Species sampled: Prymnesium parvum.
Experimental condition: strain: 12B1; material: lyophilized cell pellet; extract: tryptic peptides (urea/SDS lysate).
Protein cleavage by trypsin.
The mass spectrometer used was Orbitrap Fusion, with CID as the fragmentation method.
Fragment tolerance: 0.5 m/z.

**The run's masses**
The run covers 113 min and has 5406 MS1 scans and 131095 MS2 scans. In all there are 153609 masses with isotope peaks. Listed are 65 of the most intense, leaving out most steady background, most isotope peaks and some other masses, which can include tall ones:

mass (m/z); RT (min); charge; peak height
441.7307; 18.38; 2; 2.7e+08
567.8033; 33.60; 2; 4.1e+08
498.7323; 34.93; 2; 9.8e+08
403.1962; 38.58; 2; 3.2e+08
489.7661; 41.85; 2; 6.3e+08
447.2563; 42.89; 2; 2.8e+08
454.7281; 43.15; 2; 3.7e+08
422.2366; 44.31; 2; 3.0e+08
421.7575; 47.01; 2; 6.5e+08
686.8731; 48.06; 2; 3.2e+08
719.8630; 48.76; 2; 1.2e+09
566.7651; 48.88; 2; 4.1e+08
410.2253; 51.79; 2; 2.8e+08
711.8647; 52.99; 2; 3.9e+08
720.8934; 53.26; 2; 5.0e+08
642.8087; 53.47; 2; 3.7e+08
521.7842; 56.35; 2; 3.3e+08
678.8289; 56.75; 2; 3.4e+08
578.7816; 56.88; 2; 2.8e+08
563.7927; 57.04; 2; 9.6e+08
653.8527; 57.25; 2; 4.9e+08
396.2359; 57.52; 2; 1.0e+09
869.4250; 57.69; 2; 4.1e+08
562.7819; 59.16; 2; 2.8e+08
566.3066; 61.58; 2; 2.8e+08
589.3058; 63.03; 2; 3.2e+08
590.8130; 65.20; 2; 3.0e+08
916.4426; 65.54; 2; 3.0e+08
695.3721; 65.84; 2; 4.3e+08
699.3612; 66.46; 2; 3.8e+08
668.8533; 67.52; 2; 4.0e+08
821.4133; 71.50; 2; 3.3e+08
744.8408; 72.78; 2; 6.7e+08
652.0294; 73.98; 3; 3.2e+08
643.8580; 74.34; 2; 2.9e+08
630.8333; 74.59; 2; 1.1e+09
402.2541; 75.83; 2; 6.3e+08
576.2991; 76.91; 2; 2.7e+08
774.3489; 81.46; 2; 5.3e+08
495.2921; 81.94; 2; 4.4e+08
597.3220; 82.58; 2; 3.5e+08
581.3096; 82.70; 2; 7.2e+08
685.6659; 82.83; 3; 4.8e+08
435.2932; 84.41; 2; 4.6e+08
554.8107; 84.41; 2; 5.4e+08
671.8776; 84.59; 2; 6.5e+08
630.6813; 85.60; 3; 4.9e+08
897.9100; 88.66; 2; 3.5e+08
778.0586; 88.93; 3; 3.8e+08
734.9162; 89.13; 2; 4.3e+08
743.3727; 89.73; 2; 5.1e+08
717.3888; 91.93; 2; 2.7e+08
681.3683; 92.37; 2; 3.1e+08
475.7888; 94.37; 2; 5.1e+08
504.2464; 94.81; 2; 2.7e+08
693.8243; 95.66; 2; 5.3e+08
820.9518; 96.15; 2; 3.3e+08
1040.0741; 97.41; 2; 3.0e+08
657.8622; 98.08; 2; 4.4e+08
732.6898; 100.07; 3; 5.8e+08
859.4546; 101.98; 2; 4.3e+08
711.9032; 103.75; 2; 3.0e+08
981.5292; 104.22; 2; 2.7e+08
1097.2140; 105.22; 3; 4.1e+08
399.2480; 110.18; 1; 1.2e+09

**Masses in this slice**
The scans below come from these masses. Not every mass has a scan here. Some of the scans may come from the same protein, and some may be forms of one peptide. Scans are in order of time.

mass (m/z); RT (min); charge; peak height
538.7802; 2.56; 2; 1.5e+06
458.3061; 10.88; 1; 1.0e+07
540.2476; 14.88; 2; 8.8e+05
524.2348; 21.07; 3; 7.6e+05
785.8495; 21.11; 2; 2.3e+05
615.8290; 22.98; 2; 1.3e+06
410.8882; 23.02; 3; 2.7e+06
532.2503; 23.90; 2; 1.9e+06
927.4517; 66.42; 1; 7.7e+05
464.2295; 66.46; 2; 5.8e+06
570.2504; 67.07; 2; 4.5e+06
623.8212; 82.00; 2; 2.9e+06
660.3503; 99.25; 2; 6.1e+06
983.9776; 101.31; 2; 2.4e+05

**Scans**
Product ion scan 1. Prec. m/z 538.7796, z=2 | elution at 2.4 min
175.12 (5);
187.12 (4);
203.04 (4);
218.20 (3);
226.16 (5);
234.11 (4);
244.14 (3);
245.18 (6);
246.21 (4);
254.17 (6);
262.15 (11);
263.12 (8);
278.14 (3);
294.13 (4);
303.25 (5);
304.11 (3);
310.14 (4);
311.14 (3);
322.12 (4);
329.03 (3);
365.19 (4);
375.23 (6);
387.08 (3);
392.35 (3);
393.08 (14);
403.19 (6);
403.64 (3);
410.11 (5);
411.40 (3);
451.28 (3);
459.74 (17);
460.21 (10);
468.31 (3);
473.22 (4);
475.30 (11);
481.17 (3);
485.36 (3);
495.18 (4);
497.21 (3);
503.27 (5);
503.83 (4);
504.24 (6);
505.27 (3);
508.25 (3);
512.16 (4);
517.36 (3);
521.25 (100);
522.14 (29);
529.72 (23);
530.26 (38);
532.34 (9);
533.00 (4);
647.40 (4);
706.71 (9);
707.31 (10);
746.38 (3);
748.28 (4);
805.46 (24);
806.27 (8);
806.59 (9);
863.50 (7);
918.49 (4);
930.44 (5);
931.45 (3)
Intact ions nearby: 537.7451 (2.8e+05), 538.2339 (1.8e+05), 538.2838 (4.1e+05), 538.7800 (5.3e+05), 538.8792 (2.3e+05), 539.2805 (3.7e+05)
Match: ASIGTDEQKK - 99%
Source protein: Uncharacterized protein (AB1Y20_013851, A0AB34IGY9)
Fragment annotation: 530.26: precursor-H2O(2+), 805.46: y7, 459.74: y8(2+), 532.34: y4, 806.27: y7 iso1, 254.17: b3-H2O, 930.44: b9, 647.40: y5, 918.49: y8, 244.14: a3, 931.45: b9 iso1

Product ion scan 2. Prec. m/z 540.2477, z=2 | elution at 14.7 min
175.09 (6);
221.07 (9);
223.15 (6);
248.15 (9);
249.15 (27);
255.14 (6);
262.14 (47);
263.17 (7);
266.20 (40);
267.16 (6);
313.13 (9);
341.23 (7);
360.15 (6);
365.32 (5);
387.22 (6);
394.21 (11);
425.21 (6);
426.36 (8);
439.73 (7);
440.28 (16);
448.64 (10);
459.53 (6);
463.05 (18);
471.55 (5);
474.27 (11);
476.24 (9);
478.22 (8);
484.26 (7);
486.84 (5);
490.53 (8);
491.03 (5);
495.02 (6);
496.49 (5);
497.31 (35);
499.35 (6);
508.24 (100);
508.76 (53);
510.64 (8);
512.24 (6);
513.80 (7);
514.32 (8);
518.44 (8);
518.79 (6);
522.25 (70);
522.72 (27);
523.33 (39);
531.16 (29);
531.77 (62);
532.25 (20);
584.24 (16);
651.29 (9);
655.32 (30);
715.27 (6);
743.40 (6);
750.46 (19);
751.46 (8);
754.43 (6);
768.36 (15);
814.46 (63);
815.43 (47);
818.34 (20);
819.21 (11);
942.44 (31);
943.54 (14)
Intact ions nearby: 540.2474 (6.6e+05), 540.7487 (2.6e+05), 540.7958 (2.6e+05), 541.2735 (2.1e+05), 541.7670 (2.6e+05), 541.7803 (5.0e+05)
Match: HQYIM[+15.9949]ESR - 98%
Source protein: Uncharacterized protein (AB1Y20_011128, A0AB34IKY5)
Fragment annotation: 814.46: y6, 262.14: y2, 266.20: b2, 942.44: y7, 531.16: precursor-H2O(2+), 249.15: b2-NH3, 818.34: b6, 943.54: y7 iso1, 819.21: b6 iso1, 651.29: y5, 248.15: b2-H2O, 514.32: a4, 175.09: y1

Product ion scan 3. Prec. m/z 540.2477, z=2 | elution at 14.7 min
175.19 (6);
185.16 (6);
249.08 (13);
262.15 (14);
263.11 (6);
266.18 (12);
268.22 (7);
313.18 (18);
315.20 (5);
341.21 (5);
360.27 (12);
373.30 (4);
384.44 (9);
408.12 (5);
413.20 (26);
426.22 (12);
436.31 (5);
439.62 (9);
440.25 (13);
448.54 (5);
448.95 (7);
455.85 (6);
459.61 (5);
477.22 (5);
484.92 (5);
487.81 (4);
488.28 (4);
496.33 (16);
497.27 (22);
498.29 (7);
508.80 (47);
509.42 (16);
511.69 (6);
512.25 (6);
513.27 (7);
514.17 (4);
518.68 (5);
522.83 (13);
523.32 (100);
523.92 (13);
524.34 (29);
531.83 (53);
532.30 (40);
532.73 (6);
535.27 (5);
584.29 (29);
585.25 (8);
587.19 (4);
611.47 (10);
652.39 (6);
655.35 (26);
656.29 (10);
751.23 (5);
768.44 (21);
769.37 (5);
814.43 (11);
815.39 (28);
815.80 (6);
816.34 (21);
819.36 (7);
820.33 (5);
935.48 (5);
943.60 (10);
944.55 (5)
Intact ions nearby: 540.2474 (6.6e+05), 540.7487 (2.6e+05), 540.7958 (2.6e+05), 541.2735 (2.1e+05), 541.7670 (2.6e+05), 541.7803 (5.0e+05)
Same precursor as scan 2 and at about the same time. The peaks in common include that scan's b2, y1, y2 and y6.
Match: HQYIM[+15.9949]ESR - 85%
Source protein: Uncharacterized protein (AB1Y20_011128, A0AB34IKY5)
Fragment annotation: 262.15: y2, 249.08: b2-NH3, 266.18: b2, 814.43: y6, 175.19: y1, 373.30: y3-H2O

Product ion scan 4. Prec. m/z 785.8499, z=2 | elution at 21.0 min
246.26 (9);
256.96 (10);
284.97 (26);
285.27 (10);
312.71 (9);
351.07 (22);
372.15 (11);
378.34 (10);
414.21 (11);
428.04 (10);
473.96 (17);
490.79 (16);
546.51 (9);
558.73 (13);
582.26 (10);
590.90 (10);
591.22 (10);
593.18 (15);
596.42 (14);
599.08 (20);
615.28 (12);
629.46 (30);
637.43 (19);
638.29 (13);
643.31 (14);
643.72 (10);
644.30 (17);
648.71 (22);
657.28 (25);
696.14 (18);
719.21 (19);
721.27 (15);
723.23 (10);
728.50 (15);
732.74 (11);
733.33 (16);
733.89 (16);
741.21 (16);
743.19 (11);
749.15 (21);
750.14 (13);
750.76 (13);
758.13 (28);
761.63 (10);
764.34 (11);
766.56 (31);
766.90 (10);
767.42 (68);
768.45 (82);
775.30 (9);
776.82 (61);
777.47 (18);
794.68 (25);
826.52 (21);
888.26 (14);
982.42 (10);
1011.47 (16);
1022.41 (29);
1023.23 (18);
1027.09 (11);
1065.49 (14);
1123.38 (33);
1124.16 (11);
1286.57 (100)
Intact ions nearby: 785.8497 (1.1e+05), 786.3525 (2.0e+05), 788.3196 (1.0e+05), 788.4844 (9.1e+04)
Match: NAVYTC[+57.0215]SGPC[+57.0215]KGEK - 60%
Source protein: Uncharacterized protein (AB1Y20_011128, A0AB34IKY5), if the peptide is right
Fragment annotation: 1286.57: y11, 776.82: precursor-H2O(2+), 1123.38: y10, 1022.41: y9, 284.97: b3, 1023.23: y9 iso1, 643.72: y11(2+), 256.96: a3, 775.30: y7

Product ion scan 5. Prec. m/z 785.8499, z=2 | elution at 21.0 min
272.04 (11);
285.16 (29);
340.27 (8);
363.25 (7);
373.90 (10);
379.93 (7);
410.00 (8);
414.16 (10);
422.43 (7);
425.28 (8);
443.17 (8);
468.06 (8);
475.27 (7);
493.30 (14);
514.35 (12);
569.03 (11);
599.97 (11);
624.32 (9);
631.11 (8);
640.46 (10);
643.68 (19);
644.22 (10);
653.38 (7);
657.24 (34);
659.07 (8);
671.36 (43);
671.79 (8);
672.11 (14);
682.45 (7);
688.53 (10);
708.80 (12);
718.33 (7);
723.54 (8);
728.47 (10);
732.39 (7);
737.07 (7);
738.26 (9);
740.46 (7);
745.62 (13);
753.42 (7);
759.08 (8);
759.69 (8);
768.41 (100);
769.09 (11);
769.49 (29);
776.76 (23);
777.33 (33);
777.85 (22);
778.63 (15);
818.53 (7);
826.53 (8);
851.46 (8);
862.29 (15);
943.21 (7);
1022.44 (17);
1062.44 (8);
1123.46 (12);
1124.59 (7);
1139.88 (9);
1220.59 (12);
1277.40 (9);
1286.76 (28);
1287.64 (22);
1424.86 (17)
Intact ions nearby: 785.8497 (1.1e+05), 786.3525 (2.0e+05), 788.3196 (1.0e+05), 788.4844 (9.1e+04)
Match: NAVYTC[+57.0215]SGPC[+57.0215]KGEK - 90%
Source protein: Uncharacterized protein (AB1Y20_011128, A0AB34IKY5)
Fragment annotation: 768.41: a7, 777.33: precursor-H2O(2+), 285.16: b3, 1286.76: y11, 1287.64: y11 iso1, 643.68: y11(2+), 1022.44: y9, 862.29: y8, 1123.46: y10, 1220.59: b11-H2O, 1277.40: b12-H2O, 443.17: y4-H2O, 718.33: y6, 1124.59: y10 iso1

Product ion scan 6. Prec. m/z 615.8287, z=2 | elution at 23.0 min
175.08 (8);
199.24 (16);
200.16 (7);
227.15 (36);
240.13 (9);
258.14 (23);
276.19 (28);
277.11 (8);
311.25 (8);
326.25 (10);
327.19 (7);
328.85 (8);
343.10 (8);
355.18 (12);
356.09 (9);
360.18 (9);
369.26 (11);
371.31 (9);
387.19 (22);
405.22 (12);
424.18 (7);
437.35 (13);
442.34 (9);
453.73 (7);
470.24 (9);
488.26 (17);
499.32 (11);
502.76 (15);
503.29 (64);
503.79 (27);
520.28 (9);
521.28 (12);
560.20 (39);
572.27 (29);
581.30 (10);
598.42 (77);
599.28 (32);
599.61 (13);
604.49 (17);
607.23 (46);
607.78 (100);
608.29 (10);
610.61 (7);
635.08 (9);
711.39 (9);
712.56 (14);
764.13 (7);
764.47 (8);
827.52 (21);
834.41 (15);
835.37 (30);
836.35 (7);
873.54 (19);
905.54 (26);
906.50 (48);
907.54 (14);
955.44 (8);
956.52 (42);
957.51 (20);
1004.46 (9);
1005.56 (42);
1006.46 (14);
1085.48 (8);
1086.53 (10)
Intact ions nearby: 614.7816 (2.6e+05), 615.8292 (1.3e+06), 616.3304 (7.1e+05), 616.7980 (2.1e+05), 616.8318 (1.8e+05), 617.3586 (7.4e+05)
Match: ILVAAKDDEEK - 99%
Source protein: Uncharacterized protein (AB1Y20_011128, A0AB34IKY5)
Fragment annotation: 607.78: precursor-NH3(2+), 607.23: precursor-H2O(2+), 227.15: b2, 276.19: y2, 905.54: y8, 258.14: y2-H2O, 387.19: y3-H2O, 199.24: a2, 834.41: y7, 502.76: y9(2+), 405.22: y3, 369.26: a4, 326.25: b3, 1004.46: y9, 635.08: y5, 711.39: b7, 520.28: y4, 955.44: b9

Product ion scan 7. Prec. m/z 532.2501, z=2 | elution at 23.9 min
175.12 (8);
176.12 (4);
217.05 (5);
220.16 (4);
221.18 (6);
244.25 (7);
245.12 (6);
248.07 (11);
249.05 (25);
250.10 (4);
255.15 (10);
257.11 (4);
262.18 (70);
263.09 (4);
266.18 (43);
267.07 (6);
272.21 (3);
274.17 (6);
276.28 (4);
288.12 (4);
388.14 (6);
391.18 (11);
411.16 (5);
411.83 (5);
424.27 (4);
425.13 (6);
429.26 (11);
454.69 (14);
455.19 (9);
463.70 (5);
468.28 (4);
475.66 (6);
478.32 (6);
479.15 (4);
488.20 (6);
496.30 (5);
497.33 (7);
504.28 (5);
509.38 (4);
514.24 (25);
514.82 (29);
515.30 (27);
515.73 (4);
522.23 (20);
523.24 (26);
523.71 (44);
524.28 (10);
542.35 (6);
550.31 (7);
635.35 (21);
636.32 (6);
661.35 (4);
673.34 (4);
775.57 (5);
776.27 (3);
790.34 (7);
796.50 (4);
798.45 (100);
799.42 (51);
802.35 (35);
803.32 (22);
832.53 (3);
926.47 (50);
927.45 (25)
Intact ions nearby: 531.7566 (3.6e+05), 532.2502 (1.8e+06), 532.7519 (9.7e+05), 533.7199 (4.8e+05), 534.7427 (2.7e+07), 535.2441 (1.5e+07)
Relative to scan 2, this peptide measures about 16.00 Da lighter. The peaks in common include scan 2's b2, y1 and y2. Shifted by that mass: that scan's b6 to 802.35, y5 to 635.35, y6 to 798.45, y7 to 926.47.
Match: HQYIMESR - 99%
Source protein: Uncharacterized protein (AB1Y20_011128, A0AB34IKY5)
Fragment annotation: 798.45: y6, 262.18: y2, 799.42: y6 iso1, 926.47: y7, 523.71: precursor-H2O(2+), 266.18: b2, 802.35: b6, 249.05: b2-NH3, 927.45: y7 iso1, 803.32: b6 iso1, 635.35: y5, 522.23: y4, 248.07: b2-H2O, 429.26: b3, 391.18: y3, 175.12: y1, 244.25: y2-H2O, 542.35: b4, 636.32: y5 iso1, 463.70: y7(2+), 504.28: y4-H2O, 411.16: b3-H2O, 673.34: b5

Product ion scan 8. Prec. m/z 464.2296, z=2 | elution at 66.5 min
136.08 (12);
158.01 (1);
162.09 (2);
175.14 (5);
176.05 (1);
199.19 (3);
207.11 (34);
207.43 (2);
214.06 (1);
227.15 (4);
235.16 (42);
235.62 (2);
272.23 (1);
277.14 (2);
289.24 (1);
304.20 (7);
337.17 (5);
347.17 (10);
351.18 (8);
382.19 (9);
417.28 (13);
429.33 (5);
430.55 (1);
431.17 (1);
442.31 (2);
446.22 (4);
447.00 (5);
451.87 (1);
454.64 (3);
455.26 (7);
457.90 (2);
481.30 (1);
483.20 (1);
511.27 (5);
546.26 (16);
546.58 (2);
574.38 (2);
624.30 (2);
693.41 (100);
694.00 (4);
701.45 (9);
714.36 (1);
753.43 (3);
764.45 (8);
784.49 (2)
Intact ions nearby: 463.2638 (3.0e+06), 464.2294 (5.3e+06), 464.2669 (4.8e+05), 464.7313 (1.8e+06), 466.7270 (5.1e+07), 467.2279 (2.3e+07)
Match: YAFEIER - 99%
Source protein: Uncharacterized protein (AB1Y20_011128, A0AB34IKY5)
Fragment annotation: 693.41: y5, 235.16: b2, 207.11: a2, 546.26: y4, 417.28: y3, 347.17: y5(2+), 382.19: b3, 764.45: y6, 304.20: y2, 455.26: precursor-H2O(2+), 175.14: y1, 511.27: b4, 753.43: b6, 624.30: b5

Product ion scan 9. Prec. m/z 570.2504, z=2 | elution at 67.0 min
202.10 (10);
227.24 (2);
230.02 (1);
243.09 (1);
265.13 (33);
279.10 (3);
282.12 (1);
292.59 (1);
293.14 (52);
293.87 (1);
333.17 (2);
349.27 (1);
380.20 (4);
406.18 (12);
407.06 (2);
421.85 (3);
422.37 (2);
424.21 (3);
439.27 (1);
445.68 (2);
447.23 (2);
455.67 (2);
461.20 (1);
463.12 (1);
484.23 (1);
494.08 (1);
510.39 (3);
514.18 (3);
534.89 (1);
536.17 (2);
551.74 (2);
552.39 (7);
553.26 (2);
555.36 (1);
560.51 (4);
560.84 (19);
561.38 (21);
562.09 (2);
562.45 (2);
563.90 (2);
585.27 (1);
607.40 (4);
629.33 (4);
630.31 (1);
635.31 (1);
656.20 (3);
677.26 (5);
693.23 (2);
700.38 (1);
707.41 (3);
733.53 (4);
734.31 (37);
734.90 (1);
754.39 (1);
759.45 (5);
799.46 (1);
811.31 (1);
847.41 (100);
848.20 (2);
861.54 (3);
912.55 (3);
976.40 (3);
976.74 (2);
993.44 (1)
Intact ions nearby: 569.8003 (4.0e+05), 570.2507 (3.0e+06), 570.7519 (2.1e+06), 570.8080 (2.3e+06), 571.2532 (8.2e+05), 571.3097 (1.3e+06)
Match: YELGDDNWK - 99%
Source protein: Uncharacterized protein (AB1Y20_011128, A0AB34IKY5)
Fragment annotation: 847.41: y7, 293.14: b2, 734.31: y6, 265.13: a2, 561.38: precursor-H2O(2+), 406.18: b3, 677.26: y5, 424.21: y7(2+), 333.17: y2, 447.23: y3, 407.06: b3 iso1

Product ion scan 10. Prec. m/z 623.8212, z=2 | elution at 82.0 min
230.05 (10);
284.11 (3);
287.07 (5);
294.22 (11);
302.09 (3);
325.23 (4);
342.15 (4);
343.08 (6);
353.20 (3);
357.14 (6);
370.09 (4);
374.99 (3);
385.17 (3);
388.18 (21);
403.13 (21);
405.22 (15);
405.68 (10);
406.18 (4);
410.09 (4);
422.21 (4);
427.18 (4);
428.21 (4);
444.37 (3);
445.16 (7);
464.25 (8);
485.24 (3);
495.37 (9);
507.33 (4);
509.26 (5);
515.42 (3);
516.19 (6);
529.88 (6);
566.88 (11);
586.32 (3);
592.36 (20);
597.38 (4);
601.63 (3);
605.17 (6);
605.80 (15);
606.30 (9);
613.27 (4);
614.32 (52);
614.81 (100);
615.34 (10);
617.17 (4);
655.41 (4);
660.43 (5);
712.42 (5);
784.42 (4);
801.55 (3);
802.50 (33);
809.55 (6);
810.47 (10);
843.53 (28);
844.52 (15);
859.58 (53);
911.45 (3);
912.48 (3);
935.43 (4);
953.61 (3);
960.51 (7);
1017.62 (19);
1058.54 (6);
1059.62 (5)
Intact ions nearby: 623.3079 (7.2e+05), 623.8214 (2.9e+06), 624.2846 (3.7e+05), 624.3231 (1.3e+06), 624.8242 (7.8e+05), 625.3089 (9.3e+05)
Match: NDGTGPLGAGIFK - 99%
Source protein: Uncharacterized protein (AB1Y20_011128, A0AB34IKY5)
Fragment annotation: 614.81: precursor-H2O(2+), 859.58: y9, 802.50: y8, 388.18: b4, 592.36: y6, 1017.62: y11, 294.22: y2, 566.88: y12(2+), 230.05: b2, 464.25: y4, 960.51: y10, 445.16: b5, 287.07: b3, 712.42: b8, 509.26: y11(2+), 428.21: b5-NH3, 427.18: b5-H2O, 935.43: b11-H2O, 370.09: b4-H2O, 655.41: b7, 953.61: b11, 353.20: y7(2+)

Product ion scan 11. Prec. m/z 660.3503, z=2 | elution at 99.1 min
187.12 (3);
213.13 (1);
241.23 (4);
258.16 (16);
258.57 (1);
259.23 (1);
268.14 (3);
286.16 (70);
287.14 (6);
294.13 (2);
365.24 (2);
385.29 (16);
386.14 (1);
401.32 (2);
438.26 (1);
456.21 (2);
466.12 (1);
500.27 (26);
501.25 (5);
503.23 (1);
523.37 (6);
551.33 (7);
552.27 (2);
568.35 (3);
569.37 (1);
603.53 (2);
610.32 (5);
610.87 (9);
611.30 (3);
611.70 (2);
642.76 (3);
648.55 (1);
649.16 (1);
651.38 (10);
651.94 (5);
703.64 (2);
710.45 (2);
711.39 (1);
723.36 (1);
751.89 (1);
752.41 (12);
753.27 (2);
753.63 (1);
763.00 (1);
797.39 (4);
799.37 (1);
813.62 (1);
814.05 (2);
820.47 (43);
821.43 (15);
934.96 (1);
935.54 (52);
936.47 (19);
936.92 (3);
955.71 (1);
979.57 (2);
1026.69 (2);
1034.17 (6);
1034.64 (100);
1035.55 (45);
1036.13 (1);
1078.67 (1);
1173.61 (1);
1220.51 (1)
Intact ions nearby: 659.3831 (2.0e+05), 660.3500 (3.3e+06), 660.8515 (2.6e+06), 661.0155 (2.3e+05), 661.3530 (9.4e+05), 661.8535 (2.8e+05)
Match: VWVDPLSGTAFK - 99%
Source protein: Uncharacterized protein (AB1Y20_011128, A0AB34IKY5)
Fragment annotation: 1034.64: y10, 286.16: b2, 935.54: y9, 1035.55: y10 iso1, 820.47: y8, 500.27: b4, 936.47: y9 iso1, 258.16: a2, 385.29: b3, 821.43: y8 iso1, 651.38: precursor-H2O(2+), 610.87: y11(2+), 523.37: y5, 501.25: b4 iso1, 610.32: y6, 797.39: b7, 268.14: b2-H2O, 294.13: y2, 710.45: b6, 365.24: y3, 711.39: b6 iso1, 386.14: b3 iso1

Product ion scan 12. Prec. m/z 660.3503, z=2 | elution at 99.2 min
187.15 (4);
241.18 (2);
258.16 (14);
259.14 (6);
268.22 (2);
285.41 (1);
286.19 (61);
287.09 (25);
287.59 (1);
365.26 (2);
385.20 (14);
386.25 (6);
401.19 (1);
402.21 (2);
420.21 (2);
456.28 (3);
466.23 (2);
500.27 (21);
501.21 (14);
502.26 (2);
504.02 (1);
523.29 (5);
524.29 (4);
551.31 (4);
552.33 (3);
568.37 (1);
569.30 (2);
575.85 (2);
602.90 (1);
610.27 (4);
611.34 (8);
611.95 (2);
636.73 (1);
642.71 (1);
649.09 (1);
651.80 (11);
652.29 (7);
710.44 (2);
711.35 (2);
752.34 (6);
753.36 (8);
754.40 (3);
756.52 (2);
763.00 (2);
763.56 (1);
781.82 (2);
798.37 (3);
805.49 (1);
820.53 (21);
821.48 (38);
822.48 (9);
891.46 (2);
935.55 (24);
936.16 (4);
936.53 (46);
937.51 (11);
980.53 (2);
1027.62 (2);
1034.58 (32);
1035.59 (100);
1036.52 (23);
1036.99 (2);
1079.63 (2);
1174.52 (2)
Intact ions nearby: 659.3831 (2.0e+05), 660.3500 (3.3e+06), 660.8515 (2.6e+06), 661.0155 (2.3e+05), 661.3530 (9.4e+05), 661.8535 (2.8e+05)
Same precursor as scan 11 and at about the same time. Shared peaks include that scan's b4, b6, y3, y5, y6, y8, y9 and y10.
Match: VWVDPLSGTAFK - 99%
Source protein: Uncharacterized protein (AB1Y20_011128, A0AB34IKY5)
Fragment annotation: 286.19: b2, 1034.58: y10, 935.55: y9, 500.27: b4, 820.53: y8, 385.20: b3, 258.16: a2, 523.29: y5, 610.27: y6, 466.23: y4, 710.44: b6, 268.22: b2-H2O, 365.26: y3

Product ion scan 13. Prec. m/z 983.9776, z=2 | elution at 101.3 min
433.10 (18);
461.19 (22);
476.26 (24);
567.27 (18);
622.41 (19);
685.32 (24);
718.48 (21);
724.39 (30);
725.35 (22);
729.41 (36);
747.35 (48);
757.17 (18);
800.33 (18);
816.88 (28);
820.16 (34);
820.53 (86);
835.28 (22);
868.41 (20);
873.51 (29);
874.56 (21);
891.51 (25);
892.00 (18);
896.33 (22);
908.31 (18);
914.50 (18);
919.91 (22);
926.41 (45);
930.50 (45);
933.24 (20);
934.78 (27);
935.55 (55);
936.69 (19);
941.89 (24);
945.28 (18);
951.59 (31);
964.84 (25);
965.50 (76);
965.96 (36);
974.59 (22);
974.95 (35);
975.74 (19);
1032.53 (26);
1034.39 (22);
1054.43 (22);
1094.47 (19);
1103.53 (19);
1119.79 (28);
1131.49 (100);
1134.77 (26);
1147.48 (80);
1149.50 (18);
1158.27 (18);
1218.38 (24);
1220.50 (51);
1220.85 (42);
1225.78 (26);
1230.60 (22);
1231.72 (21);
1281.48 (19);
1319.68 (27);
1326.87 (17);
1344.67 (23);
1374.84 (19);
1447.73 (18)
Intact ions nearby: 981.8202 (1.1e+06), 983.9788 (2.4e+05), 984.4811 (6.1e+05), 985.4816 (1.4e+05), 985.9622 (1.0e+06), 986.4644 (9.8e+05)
Relative to scan 11, the neutral mass is about 647.25 Da heavier. Shared peaks include that scan's y8 and y9. Moved by the same mass: that scan's b3 to 1032.53 (b9 here), b4 to 1147.48 (b10 here).
Match: DTMGDKVWVDPLSGTAFK - 90%
Source protein: Uncharacterized protein (AB1Y20_011128, A0AB34IKY5)
Fragment annotation: 820.53: y8, 1147.48: b10, 935.55: y9, 1220.50: y11, 747.35: b7, 926.41: y17(2+), 729.41: b7-H2O, 974.95: precursor-H2O(2+), 724.39: y13(2+), 1319.68: y12, 1032.53: b9, 936.69: y9 iso1, 1447.73: y13

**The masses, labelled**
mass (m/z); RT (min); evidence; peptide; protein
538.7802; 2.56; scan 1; ASIGTDEQKK; Uncharacterized protein (A0AB34IGY9)
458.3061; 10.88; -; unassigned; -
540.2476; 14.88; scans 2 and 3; HQYIM[+15.9949]ESR; Uncharacterized protein (A0AB34IKY5)
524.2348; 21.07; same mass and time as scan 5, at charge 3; NAVYTC[+57.0215]SGPC[+57.0215]KGEK; Uncharacterized protein (A0AB34IKY5)
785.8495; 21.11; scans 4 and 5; NAVYTC[+57.0215]SGPC[+57.0215]KGEK; Uncharacterized protein (A0AB34IKY5)
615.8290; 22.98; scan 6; ILVAAKDDEEK; Uncharacterized protein (A0AB34IKY5)
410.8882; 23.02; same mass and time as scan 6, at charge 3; ILVAAKDDEEK; Uncharacterized protein (A0AB34IKY5)
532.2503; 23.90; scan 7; HQYIMESR; Uncharacterized protein (A0AB34IKY5)
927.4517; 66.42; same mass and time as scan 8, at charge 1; YAFEIER; Uncharacterized protein (A0AB34IKY5)
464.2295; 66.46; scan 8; YAFEIER; Uncharacterized protein (A0AB34IKY5)
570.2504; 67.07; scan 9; YELGDDNWK; Uncharacterized protein (A0AB34IKY5)
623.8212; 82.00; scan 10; NDGTGPLGAGIFK; Uncharacterized protein (A0AB34IKY5)
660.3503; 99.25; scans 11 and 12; VWVDPLSGTAFK; Uncharacterized protein (A0AB34IKY5)
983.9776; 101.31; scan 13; DTMGDKVWVDPLSGTAFK; Uncharacterized protein (A0AB34IKY5)

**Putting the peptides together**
- Scans 2, 3, 5, 6, 7, 8, 9, 10, 11, 12 and 13: 8 peptides of Uncharacterized protein (AB1Y20_011128, A0AB34IKY5). These scans cover residues 167-179, 341-354, 364-372, 399-406, 445-462, 502-508 and 571-581 of its 628 residues. Scan 4 may belong here too.